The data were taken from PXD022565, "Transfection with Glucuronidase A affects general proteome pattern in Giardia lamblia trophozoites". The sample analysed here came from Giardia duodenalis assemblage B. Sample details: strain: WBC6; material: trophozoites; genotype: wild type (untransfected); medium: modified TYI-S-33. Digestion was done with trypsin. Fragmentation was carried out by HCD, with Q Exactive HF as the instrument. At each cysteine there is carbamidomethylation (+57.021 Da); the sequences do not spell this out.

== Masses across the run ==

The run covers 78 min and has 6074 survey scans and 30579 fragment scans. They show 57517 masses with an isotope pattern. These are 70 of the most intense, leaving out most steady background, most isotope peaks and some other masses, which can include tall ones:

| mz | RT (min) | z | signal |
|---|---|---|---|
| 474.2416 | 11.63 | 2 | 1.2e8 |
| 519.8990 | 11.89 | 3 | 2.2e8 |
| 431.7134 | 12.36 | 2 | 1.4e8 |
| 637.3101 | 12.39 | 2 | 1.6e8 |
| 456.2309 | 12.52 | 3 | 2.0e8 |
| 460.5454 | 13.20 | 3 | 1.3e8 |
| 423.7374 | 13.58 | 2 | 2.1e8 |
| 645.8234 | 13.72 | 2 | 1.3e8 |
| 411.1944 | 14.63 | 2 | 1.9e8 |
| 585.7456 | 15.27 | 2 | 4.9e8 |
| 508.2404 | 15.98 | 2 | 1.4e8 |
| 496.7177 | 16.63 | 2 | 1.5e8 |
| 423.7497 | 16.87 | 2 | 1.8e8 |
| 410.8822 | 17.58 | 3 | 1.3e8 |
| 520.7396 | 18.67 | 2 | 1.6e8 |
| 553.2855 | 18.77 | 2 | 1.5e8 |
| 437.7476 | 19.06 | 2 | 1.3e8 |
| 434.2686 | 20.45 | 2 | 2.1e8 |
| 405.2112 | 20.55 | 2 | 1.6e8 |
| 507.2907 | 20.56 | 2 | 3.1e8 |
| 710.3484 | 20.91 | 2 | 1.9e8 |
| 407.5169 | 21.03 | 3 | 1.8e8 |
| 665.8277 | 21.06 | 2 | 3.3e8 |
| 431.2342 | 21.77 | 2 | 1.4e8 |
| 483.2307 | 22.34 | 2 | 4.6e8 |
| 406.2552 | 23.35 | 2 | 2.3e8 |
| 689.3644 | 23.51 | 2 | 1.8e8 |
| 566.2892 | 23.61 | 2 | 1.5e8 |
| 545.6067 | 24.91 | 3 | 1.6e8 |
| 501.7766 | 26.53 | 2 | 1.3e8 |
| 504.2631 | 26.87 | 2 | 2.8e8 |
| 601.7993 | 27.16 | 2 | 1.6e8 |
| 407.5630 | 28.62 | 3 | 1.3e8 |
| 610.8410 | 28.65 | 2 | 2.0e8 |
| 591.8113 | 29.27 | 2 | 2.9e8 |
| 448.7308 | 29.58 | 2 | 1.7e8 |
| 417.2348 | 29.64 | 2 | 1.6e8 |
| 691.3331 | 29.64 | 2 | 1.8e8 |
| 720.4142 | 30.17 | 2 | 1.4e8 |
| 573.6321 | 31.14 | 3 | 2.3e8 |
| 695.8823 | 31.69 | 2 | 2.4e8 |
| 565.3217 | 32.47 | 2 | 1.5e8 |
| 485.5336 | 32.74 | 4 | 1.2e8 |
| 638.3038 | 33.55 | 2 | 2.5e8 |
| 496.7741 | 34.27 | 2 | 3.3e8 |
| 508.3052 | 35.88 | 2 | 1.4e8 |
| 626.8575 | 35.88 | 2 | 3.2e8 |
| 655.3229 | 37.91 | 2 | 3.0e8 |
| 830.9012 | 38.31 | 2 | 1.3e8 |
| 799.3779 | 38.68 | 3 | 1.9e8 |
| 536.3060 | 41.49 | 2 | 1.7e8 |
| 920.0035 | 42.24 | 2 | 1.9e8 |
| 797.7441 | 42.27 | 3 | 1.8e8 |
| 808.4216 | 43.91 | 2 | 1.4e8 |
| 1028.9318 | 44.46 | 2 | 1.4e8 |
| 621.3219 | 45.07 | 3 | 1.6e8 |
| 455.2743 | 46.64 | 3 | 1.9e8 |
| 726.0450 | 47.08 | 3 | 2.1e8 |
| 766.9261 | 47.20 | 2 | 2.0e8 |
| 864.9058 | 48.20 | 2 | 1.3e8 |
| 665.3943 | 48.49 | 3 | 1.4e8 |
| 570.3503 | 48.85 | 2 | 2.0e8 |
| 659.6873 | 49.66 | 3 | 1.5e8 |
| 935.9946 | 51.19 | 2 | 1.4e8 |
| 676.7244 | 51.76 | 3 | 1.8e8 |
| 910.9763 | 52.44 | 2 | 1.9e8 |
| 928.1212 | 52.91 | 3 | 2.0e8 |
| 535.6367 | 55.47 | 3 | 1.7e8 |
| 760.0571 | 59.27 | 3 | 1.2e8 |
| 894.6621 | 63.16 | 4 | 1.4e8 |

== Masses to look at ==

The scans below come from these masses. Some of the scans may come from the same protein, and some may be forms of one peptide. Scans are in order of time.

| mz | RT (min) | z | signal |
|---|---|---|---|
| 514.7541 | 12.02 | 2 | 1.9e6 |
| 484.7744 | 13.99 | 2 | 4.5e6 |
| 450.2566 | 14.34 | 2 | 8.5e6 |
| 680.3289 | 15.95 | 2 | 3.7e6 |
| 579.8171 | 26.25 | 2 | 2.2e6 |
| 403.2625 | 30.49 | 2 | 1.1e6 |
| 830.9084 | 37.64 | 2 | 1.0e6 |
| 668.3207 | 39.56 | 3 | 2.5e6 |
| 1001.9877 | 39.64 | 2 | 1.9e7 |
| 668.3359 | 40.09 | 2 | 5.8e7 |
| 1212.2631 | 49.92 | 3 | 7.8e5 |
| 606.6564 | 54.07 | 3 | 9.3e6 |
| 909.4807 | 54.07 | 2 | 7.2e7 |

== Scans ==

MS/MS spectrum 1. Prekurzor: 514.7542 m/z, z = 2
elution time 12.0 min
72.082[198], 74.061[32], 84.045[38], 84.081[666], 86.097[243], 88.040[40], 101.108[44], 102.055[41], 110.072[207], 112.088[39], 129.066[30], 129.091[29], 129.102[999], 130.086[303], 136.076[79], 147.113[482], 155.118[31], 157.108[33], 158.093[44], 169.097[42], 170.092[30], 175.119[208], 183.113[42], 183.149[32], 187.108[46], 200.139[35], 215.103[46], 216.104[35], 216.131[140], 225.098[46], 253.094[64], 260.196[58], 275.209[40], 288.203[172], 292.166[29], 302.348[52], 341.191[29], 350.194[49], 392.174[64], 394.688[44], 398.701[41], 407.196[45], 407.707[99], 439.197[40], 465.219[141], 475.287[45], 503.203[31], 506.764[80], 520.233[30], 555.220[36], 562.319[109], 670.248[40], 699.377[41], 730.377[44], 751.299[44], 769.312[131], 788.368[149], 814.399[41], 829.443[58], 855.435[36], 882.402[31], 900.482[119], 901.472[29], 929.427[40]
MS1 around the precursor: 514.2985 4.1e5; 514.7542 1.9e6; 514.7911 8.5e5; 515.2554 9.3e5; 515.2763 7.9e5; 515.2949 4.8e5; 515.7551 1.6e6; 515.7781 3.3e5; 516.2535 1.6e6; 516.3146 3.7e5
Peptide call: VDDHSSGAIK
Probability correct: 99%
What each peak is: 72.082 [Imm-V], 84.081 [Imm-K-17], 86.097 [Imm-L/I], 88.040 [Imm-D], 101.108 [Imm-K], 110.072 [Imm-H], 129.102 [y1-18], 130.086 [y1-17], 147.113 [y1], 187.108 [a2], 215.103 [b2], 260.196 [y2], 341.191 [y7-18^2+], 350.194 [y7^2+], 398.701 [y8-18^2+], 407.707 [y8^2+], 465.219 [y9^2+], 475.287 [y5], 562.319 [y6], 699.377 [y7], 751.299 [b8-18], 769.312 [b8], 814.399 [y8], 882.402 [b9], 929.427 [y9]

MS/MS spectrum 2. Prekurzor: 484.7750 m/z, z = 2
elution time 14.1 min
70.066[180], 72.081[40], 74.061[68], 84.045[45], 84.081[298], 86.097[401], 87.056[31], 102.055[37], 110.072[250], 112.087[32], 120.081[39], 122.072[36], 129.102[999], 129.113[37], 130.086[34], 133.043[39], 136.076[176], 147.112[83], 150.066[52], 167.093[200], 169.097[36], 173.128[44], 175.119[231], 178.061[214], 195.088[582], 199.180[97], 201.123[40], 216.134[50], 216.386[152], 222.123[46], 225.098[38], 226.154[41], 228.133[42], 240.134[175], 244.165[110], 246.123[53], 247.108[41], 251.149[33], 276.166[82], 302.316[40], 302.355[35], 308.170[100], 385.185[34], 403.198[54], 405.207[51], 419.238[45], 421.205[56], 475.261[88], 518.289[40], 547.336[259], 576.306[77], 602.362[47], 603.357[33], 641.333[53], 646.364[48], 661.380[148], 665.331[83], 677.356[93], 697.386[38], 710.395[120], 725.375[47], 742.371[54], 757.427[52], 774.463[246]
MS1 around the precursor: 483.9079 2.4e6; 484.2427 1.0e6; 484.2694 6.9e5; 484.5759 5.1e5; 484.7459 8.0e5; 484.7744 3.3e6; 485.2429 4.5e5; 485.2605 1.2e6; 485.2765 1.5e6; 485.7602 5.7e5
Peptide call: GHLNRFPK
Probability correct: 99%
What each peak is: 70.066 [Imm-P], 84.081 [Imm-K-17], 86.097 [Imm-L/I], 87.056 [Imm-N], 110.072 [Imm-H], 112.087 [Imm-R-17], 120.081 [Imm-F], 129.102 [y1-18], 129.113 [Imm-R], 130.086 [y1-17], 147.112 [y1], 167.093 [a2], 195.088 [b2], 226.154 [y2-18], 244.165 [y2], 308.170 [b3], 547.336 [y4], 661.380 [y5], 697.386 [a6], 725.375 [b6], 757.427 [y6-17], 774.463 [y6]

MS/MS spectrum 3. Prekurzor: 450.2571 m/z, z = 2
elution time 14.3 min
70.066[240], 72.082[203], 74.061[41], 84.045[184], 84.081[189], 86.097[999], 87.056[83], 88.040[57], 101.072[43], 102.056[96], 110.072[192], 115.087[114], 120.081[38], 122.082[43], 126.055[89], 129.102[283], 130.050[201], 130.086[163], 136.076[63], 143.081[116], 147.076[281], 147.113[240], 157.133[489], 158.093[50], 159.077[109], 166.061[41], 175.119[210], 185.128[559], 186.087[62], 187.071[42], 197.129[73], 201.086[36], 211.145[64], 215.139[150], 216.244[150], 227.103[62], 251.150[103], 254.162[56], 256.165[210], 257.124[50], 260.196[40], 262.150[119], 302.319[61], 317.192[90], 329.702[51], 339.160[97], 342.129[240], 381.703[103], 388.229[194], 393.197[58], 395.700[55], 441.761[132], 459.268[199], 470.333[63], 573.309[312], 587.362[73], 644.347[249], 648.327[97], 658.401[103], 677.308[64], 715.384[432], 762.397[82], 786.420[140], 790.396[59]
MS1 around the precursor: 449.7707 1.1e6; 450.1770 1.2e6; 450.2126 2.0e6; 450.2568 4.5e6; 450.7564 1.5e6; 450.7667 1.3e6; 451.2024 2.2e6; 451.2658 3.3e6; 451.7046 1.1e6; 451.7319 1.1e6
Peptide call: LAAANAAAAR
Probability correct: 99%
What each peak is: 86.097 [Imm-L/I], 87.056 [Imm-N], 115.087 [int AA-28], 143.081 [int AA], 157.133 [a2], 158.093 [y1-17], 175.119 [y1], 185.128 [b2], 186.087 [int AN], 256.165 [b3], 257.124 [int AAN], 317.192 [y3], 388.229 [y4], 459.268 [y5], 573.309 [y6], 644.347 [y7], 715.384 [y8], 786.420 [y9]

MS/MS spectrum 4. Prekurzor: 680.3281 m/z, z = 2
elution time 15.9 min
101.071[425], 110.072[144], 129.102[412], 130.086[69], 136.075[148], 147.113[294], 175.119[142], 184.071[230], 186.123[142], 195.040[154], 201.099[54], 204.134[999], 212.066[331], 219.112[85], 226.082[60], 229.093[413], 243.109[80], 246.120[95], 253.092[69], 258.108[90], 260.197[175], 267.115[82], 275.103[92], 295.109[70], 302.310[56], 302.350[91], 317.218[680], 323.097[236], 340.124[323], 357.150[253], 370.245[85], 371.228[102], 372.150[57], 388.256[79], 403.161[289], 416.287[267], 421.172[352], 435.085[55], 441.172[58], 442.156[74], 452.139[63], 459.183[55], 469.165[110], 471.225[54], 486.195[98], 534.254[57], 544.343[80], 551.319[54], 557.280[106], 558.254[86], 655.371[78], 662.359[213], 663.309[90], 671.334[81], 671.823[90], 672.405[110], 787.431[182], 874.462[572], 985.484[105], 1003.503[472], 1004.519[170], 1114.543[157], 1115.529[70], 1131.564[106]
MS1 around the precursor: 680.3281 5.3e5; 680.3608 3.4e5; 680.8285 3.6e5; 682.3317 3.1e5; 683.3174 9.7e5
Peptide call: NNQESDQQVLGK
Probability correct: 99%
What each peak is: 101.071 [Imm-Q], 129.102 [y1-18], 130.086 [y1-17], 147.113 [y1], 186.123 [y2-18], 201.099 [a2], 204.134 [y2], 212.066 [b2-17], 229.093 [b2], 243.109 [int NQ], 258.108 [int QE], 317.218 [y3], 340.124 [b3-17], 357.150 [b3], 372.150 [int NQE], 416.287 [y4], 459.183 [int NQES], 469.165 [b4-17], 486.195 [b4], 544.343 [y5], 557.280 [y10-18^2+], 655.371 [y6-17], 672.405 [y6], 787.431 [y7], 874.462 [y8], 1003.503 [y9], 1114.543 [y10-17], 1131.564 [y10]

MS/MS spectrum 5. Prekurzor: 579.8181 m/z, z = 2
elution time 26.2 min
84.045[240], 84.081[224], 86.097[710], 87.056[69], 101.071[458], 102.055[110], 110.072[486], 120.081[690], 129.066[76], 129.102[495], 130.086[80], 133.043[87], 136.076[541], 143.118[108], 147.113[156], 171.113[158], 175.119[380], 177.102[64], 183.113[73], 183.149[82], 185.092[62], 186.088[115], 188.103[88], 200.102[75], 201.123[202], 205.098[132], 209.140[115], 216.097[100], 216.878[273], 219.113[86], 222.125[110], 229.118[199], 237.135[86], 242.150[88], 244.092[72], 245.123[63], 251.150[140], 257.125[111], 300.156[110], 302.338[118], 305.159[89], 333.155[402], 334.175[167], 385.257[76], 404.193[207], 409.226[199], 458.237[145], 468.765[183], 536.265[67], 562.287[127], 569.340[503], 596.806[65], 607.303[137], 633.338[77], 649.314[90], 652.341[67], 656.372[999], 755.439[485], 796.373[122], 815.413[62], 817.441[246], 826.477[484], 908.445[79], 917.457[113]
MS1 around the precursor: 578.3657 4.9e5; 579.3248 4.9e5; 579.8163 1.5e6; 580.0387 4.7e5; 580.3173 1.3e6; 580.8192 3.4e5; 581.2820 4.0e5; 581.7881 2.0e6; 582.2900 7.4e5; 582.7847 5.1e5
Peptide call: FGQAVSPSPIR
Probability correct: 99%
What each peak is: 84.045 [Imm-Q-17], 86.097 [Imm-L/I], 101.071 [Imm-Q], 120.081 [Imm-F], 143.118 [int AV-28], 171.113 [int AV], 175.119 [y1], 177.102 [a2], 185.092 [int SP], 186.088 [int GQ], 200.102 [int QA], 205.098 [b2], 257.125 [int GQA], 305.159 [a3], 333.155 [b3], 385.257 [y3], 404.193 [b4], 468.765 [y9-18^2+], 569.340 [y5], 656.372 [y6], 755.439 [y7], 826.477 [y8]

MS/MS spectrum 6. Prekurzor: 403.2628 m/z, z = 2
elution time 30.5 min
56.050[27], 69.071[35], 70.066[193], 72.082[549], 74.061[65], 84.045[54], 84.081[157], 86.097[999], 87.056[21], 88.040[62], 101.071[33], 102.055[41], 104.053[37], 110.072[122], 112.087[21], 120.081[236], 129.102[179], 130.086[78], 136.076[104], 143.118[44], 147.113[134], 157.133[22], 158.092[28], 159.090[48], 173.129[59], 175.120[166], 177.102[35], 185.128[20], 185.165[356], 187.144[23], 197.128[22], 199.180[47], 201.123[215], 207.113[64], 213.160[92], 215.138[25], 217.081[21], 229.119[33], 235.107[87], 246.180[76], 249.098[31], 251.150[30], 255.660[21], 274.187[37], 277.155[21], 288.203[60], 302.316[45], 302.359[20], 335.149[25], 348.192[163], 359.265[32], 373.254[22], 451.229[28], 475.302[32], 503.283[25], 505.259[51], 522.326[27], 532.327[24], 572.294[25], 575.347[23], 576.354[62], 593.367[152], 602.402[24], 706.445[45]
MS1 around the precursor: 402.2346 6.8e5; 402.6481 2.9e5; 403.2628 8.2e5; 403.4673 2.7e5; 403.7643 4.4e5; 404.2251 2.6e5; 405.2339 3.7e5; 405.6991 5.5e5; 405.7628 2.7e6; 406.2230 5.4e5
Peptide call: VLAYLVK
Probability correct: 99%
What each peak is: 72.082 [Imm-V], 84.081 [Imm-K-17], 86.097 [Imm-L/I], 129.102 [y1-18], 130.086 [y1-17], 136.076 [Imm-Y], 147.113 [y1], 157.133 [int LA-28], 185.128 [int LA], 185.165 [a2], 207.113 [int AY-28], 213.160 [b2], 235.107 [int AY], 246.180 [y2], 277.155 [int YL], 348.192 [int LAY], 359.265 [y3], 522.326 [y4], 593.367 [y5], 706.445 [y6]

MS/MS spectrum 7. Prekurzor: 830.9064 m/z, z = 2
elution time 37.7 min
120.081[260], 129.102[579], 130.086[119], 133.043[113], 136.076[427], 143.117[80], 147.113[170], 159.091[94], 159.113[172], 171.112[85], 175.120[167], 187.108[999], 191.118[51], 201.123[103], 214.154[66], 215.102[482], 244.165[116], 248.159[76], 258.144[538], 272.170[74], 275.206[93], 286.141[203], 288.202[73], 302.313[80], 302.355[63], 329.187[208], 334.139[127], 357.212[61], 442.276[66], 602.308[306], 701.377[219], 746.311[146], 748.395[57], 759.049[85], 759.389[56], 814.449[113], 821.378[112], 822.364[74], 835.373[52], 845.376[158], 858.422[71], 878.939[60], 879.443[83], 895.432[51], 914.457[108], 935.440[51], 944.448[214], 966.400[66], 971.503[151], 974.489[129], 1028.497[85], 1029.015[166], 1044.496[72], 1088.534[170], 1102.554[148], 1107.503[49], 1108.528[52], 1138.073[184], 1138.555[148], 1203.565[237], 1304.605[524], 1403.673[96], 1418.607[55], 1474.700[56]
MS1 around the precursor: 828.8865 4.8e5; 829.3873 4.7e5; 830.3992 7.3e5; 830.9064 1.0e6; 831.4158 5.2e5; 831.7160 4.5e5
Peptide call: SVAVTDNCLVCIGPR
Probability correct: 90%
What each peak is: 133.043 [Imm-C(cam)], 143.117 [int VA-28], 159.113 [a2], 171.112 [int VA], 175.120 [y1], 187.108 [b2], 201.123 [int VT], 258.144 [b3], 272.170 [y2], 357.212 [b4], 442.276 [y4], 602.308 [y5], 701.377 [y6], 814.449 [y7], 974.489 [y8], 1088.534 [y9], 1203.565 [y10], 1304.605 [y11], 1403.673 [y12], 1474.700 [y13]

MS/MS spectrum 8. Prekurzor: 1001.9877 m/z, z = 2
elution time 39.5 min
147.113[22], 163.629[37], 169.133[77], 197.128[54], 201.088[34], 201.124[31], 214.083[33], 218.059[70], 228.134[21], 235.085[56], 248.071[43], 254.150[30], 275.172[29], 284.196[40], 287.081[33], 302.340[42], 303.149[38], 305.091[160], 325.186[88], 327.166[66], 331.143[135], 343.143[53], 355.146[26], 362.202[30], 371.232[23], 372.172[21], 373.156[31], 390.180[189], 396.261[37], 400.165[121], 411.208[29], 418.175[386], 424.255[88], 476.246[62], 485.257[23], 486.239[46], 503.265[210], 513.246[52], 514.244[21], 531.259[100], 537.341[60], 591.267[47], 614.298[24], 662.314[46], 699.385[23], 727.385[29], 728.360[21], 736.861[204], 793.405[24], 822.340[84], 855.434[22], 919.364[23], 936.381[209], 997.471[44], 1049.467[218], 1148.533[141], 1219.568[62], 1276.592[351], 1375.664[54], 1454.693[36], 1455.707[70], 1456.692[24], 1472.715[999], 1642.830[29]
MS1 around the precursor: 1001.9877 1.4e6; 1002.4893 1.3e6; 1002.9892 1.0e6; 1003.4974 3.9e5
Peptide call: ISCGLPVGAVINCADNSGAK
Probability correct: 99%
What each peak is: 147.113 [y1], 169.133 [int PV-28], 197.128 [int PV], 201.124 [b2], 218.059 [int CG], 228.134 [int IN], 248.071 [int SC], 254.150 [int PVG], 275.172 [y3], 284.196 [int AVI], 287.081 [int SCG-18], 305.091 [int SCG], 325.186 [int PVGA], 331.143 [int CGL], 343.143 [b3-18], 362.202 [y4], 390.180 [a4], 400.165 [b4-18], 418.175 [b4], 424.255 [int PVGAV], 476.246 [y5], 503.265 [a5], 513.246 [b5-18], 531.259 [b5], 537.341 [int PVGAVI], 591.267 [y6], 662.314 [y7], 699.385 [a7], 727.385 [b7], 736.861 [y15^2+], 793.405 [y16^2+], 822.340 [y8], 855.434 [b9], 919.364 [y9-17], 936.381 [y9], 1049.467 [y10], 1148.533 [y11], 1219.568 [y12], 1276.592 [y13], 1375.664 [y14], 1454.693 [y15-18], 1455.707 [y15-17], 1472.715 [y15], 1642.830 [y17]

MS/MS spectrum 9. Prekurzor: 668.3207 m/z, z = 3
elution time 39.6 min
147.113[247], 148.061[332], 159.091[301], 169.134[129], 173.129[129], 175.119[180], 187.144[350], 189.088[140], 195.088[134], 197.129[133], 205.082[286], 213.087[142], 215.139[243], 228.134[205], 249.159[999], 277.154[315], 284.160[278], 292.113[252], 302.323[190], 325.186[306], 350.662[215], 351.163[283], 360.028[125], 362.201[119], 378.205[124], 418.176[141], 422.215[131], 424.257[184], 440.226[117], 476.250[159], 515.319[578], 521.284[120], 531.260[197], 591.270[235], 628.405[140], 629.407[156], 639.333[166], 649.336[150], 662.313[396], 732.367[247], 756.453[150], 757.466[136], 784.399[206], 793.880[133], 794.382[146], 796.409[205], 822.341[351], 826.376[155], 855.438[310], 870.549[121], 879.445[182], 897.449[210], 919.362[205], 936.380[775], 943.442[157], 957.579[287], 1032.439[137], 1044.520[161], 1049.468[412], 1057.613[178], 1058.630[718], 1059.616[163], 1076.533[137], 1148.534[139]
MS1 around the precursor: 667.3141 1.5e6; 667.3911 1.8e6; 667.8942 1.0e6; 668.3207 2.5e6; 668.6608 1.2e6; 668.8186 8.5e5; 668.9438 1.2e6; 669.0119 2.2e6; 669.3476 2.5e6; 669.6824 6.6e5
The same neutral mass as scan 8, at another charge and at about the same time. Recurring here: that scan's y4, y5, y6, y7, y8, y9, y10 and y11.
Peptide call: ISCGLPVGAVINCADNSGAK
Probability correct: 90%
What each peak is: 147.113 [y1], 173.129 [a2], 228.134 [int VGA], 325.186 [int PVGA], 362.201 [y4], 418.176 [b4], 424.257 [int PVGAV], 476.250 [y5], 531.260 [b5], 591.270 [y6], 662.313 [y7], 784.399 [b8], 822.341 [y8], 855.438 [b9], 919.362 [y9-17], 936.380 [y9], 1032.439 [y10-17], 1049.468 [y10], 1148.534 [y11]

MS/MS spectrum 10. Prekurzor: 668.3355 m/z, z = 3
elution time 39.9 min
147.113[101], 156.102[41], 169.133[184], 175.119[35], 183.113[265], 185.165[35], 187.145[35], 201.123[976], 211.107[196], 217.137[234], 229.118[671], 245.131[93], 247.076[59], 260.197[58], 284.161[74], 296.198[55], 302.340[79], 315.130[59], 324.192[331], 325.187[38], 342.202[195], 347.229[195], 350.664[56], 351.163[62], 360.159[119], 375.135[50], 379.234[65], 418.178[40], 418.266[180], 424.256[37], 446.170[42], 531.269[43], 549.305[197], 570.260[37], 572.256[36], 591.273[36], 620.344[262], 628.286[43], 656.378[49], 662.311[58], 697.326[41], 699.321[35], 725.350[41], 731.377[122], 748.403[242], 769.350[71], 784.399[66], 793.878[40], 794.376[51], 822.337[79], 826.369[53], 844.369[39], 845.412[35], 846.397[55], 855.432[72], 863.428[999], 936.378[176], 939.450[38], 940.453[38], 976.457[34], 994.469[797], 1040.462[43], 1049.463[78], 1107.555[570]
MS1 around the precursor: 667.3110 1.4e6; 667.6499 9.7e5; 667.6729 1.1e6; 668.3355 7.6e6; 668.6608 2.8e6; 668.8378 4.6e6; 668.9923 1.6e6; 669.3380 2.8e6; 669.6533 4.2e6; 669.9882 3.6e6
The same neutral mass as scan 8, at another charge and at about the same time. Shared peaks include scan 8's b5, b9, y1, y6, y7, y8, y9 and y10.
Peptide call: ISCGLPVGAVINCADNSGAK
Probability correct: 90%
What each peak is: 147.113 [y1], 183.113 [b2-18], 201.123 [b2], 325.187 [int PVGA], 418.178 [b4], 424.256 [int PVGAV], 531.269 [b5], 591.273 [y6], 662.311 [y7], 784.399 [b8], 822.337 [y8], 855.432 [b9], 936.378 [y9], 1049.463 [y10]

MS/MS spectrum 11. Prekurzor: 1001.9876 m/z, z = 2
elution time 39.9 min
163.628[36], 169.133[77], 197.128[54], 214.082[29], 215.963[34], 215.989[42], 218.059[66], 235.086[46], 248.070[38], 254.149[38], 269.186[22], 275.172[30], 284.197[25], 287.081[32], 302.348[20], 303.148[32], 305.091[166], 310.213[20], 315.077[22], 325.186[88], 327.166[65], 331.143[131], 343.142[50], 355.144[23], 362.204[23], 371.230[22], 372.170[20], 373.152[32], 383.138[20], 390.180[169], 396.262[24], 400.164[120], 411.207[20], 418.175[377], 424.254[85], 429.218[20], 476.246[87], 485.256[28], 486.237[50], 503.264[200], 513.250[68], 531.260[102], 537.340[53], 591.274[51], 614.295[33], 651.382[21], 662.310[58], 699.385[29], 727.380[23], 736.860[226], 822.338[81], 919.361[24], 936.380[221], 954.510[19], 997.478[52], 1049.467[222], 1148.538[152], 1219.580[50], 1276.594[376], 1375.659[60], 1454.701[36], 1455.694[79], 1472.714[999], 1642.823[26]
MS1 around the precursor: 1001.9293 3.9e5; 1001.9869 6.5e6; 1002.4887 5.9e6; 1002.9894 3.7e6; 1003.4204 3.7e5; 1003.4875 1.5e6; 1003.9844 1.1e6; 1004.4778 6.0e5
The same precursor as scan 8 and at about the same time. The peaks in common include that scan's y10, y11, y12, y13, y14, y15, y15^2+ and y17.
Peptide call: ISCGLPVGAVINCADNSGAK
Probability correct: 99%
What each peak is: 169.133 [int PV-28], 197.128 [int PV], 218.059 [int CG], 248.070 [int SC], 254.149 [int PVG], 275.172 [y3], 284.197 [int AVI], 287.081 [int SCG-18], 305.091 [int SCG], 310.213 [int LPV], 325.186 [int PVGA], 331.143 [int CGL], 343.142 [b3-18], 362.204 [y4], 390.180 [a4], 400.164 [b4-18], 418.175 [b4], 424.254 [int PVGAV], 476.246 [y5], 503.264 [a5], 513.250 [b5-18], 531.260 [b5], 537.340 [int PVGAVI], 591.274 [y6], 662.310 [y7], 699.385 [a7], 727.380 [b7], 736.860 [y15^2+], 822.338 [y8], 919.361 [y9-17], 936.380 [y9], 954.510 [b10], 1049.467 [y10], 1148.538 [y11], 1219.580 [y12], 1276.594 [y13], 1375.659 [y14], 1454.701 [y15-18], 1455.694 [y15-17], 1472.714 [y15], 1642.823 [y17]

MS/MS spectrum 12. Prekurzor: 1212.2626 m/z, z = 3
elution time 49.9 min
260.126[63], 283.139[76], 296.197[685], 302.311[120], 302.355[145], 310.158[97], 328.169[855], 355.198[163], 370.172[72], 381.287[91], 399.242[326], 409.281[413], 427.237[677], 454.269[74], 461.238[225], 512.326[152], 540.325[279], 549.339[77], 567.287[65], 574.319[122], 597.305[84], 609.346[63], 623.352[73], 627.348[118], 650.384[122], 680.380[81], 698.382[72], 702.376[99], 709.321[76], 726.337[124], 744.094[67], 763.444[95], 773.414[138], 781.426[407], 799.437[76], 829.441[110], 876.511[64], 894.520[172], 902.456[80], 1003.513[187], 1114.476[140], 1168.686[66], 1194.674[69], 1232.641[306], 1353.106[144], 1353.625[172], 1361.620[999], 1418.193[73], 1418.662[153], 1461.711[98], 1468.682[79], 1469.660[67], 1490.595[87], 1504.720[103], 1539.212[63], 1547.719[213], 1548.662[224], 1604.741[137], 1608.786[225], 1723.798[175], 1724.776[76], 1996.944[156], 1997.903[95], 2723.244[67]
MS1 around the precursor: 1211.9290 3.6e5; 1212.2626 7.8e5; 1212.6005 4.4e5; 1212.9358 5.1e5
Peptide call: MPVVISATIPANSNLESWDFNDTKTEAQINEAK with an M+1 precursor
Probability correct: 95%
What each peak is: 260.126 [int SAT], 283.139 [int PAN], 296.197 [int PVV], 310.158 [b3-18], 328.169 [b3], 370.172 [int PANS], 399.242 [a4], 409.281 [int PVVI], 427.237 [b4], 461.238 [y4], 512.326 [a5], 540.325 [b5], 574.319 [y5], 609.346 [b6-18], 627.348 [b6], 680.380 [b7-18], 698.382 [b7], 702.376 [y6], 773.414 [y7], 781.426 [b8-18], 799.437 [b8], 894.520 [b9-18], 902.456 [y8], 1003.513 [y9], 1194.674 [b12], 1232.641 [y11], 1353.106 [y24-17^2+], 1361.620 [y24^2+], 1418.193 [y25^2+], 1461.711 [y13], 1468.682 [y26^2+], 1539.212 [y28-17^2+], 1547.719 [y28^2+], 1608.786 [y14], 1723.798 [y15], 1996.944 [y17]

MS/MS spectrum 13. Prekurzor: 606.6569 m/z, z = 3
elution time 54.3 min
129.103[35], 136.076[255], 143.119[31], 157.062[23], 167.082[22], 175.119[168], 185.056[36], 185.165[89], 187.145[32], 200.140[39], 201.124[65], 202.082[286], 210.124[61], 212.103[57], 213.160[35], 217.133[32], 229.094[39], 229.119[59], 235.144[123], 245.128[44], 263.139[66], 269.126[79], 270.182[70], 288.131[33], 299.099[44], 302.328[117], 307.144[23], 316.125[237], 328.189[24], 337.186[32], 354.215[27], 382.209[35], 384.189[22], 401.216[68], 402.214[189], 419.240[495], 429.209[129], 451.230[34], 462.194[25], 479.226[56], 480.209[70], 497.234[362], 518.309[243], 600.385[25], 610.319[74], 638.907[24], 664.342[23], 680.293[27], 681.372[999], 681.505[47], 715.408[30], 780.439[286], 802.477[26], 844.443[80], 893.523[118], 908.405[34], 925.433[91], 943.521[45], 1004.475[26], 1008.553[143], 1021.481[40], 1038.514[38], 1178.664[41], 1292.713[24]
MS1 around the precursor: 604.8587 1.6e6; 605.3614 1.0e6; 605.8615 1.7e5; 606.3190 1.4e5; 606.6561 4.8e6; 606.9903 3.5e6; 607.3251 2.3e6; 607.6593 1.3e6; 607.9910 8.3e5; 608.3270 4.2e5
Peptide call: SNNLPNGLDLVYVPFR
Probability correct: 99%
What each peak is: 136.076 [Imm-Y], 175.119 [y1], 185.056 [b2-17], 185.165 [int LV-28], 201.124 [int LD-28], 202.082 [b2], 210.124 [y3^2+], 212.103 [int PN], 213.160 [int LV], 217.133 [int PF-28], 229.094 [int NN], 229.119 [int LD], 235.144 [int VY-28], 245.128 [int PF], 263.139 [int VY], 269.126 [int PNG], 288.131 [a3], 299.099 [b3-17], 316.125 [b3], 328.189 [int DLV], 382.209 [y6-17^2+], 401.216 [a4], 402.214 [y3-17], 419.240 [y3], 429.209 [b4], 497.234 [int PNGLD], 518.309 [y4], 610.319 [int PNGLDL], 664.342 [y5-17], 680.293 [b7-17], 681.372 [y5], 780.439 [y6], 893.523 [y7], 908.405 [b9-17], 925.433 [b9], 1008.553 [y8], 1038.514 [b10], 1178.664 [y10]

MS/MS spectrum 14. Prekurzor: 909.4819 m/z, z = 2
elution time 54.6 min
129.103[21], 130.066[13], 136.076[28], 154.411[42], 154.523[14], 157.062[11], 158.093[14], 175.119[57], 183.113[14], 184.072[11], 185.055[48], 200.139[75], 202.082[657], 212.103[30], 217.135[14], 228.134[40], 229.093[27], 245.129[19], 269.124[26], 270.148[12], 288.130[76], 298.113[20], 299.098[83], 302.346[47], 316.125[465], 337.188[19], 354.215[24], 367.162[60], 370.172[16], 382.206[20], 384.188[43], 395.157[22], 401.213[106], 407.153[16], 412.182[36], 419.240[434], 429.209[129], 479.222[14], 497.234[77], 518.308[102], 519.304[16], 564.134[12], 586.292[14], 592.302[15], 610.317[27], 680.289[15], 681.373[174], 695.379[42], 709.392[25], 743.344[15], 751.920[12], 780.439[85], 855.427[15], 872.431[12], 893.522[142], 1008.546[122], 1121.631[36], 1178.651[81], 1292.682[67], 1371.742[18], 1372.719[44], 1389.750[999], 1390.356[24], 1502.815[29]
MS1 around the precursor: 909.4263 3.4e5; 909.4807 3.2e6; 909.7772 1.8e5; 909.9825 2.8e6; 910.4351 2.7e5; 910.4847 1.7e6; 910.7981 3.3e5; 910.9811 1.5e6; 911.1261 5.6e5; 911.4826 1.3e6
The same neutral mass as scan 13, at another charge and at about the same time. Recurring here: scan 13's y1, y3, y4, y5, y6, y7, y8 and y10.
Peptide call: SNNLPNGLDLVYVPFR
Probability correct: 99%
What each peak is: 136.076 [Imm-Y], 158.093 [y1-17], 175.119 [y1], 184.072 [b2-18], 185.055 [b2-17], 200.139 [int NL-28], 202.082 [b2], 212.103 [int PN], 217.135 [int PF-28], 228.134 [int NL], 229.093 [int NN], 245.129 [int PF], 269.124 [int PNG], 288.130 [a3], 298.113 [b3-18], 299.098 [b3-17], 316.125 [b3], 382.206 [int LPNG], 401.213 [a4], 412.182 [b4-17], 419.240 [y3], 429.209 [b4], 497.234 [int PNGLD], 518.308 [y4], 610.317 [int PNGLDL], 681.373 [y5], 695.379 [y12^2+], 751.920 [y13^2+], 780.439 [y6], 893.522 [y7], 1008.546 [y8], 1121.631 [y9], 1178.651 [y10], 1371.742 [y12-18], 1372.719 [y12-17], 1389.750 [y12]

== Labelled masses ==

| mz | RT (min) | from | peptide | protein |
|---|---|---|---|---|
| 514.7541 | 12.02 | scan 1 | VDDHSSGAIK | - |
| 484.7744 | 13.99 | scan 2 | GHLNRFPK | Ribosomal protein L14p/L23e (A0A132NMU8) |
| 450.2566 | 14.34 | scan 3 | LAAANAAAAR | - |
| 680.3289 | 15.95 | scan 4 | NNQESDQQVLGK | - |
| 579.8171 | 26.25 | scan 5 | FGQAVSPSPIR | - |
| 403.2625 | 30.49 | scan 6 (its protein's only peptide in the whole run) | VLAYLVK | DNA recombination and repair protein Rad51-like C-terminal domain-containing protein (A0A132NVB8) (rests on one peptide) |
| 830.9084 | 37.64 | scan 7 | SVAVTDNCLVCIGPR | - |
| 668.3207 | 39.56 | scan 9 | ISCGLPVGAVINCADNSGAK | Ribosomal protein L14p/L23e (A0A132NMU8) |
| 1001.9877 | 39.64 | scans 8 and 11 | ISCGLPVGAVINCADNSGAK | Ribosomal protein L14p/L23e (A0A132NMU8) |
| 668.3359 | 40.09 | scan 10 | ISCGLPVGAVINCADNSGAK | Ribosomal protein L14p/L23e (A0A132NMU8) |
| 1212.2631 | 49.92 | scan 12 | MPVVISATIPANSNLESWDFNDTKTEAQINEAK with an M+1 precursor | - |
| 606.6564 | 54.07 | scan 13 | SNNLPNGLDLVYVPFR | - |
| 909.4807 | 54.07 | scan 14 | SNNLPNGLDLVYVPFR | - |

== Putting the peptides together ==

- Scans 2, 8, 9, 10 and 11: 2 peptides of Ribosomal protein L14p/L23e (QR46_4628, A0A132NMU8). These scans cover residues 17-36 and 48-55 of its 145 residues.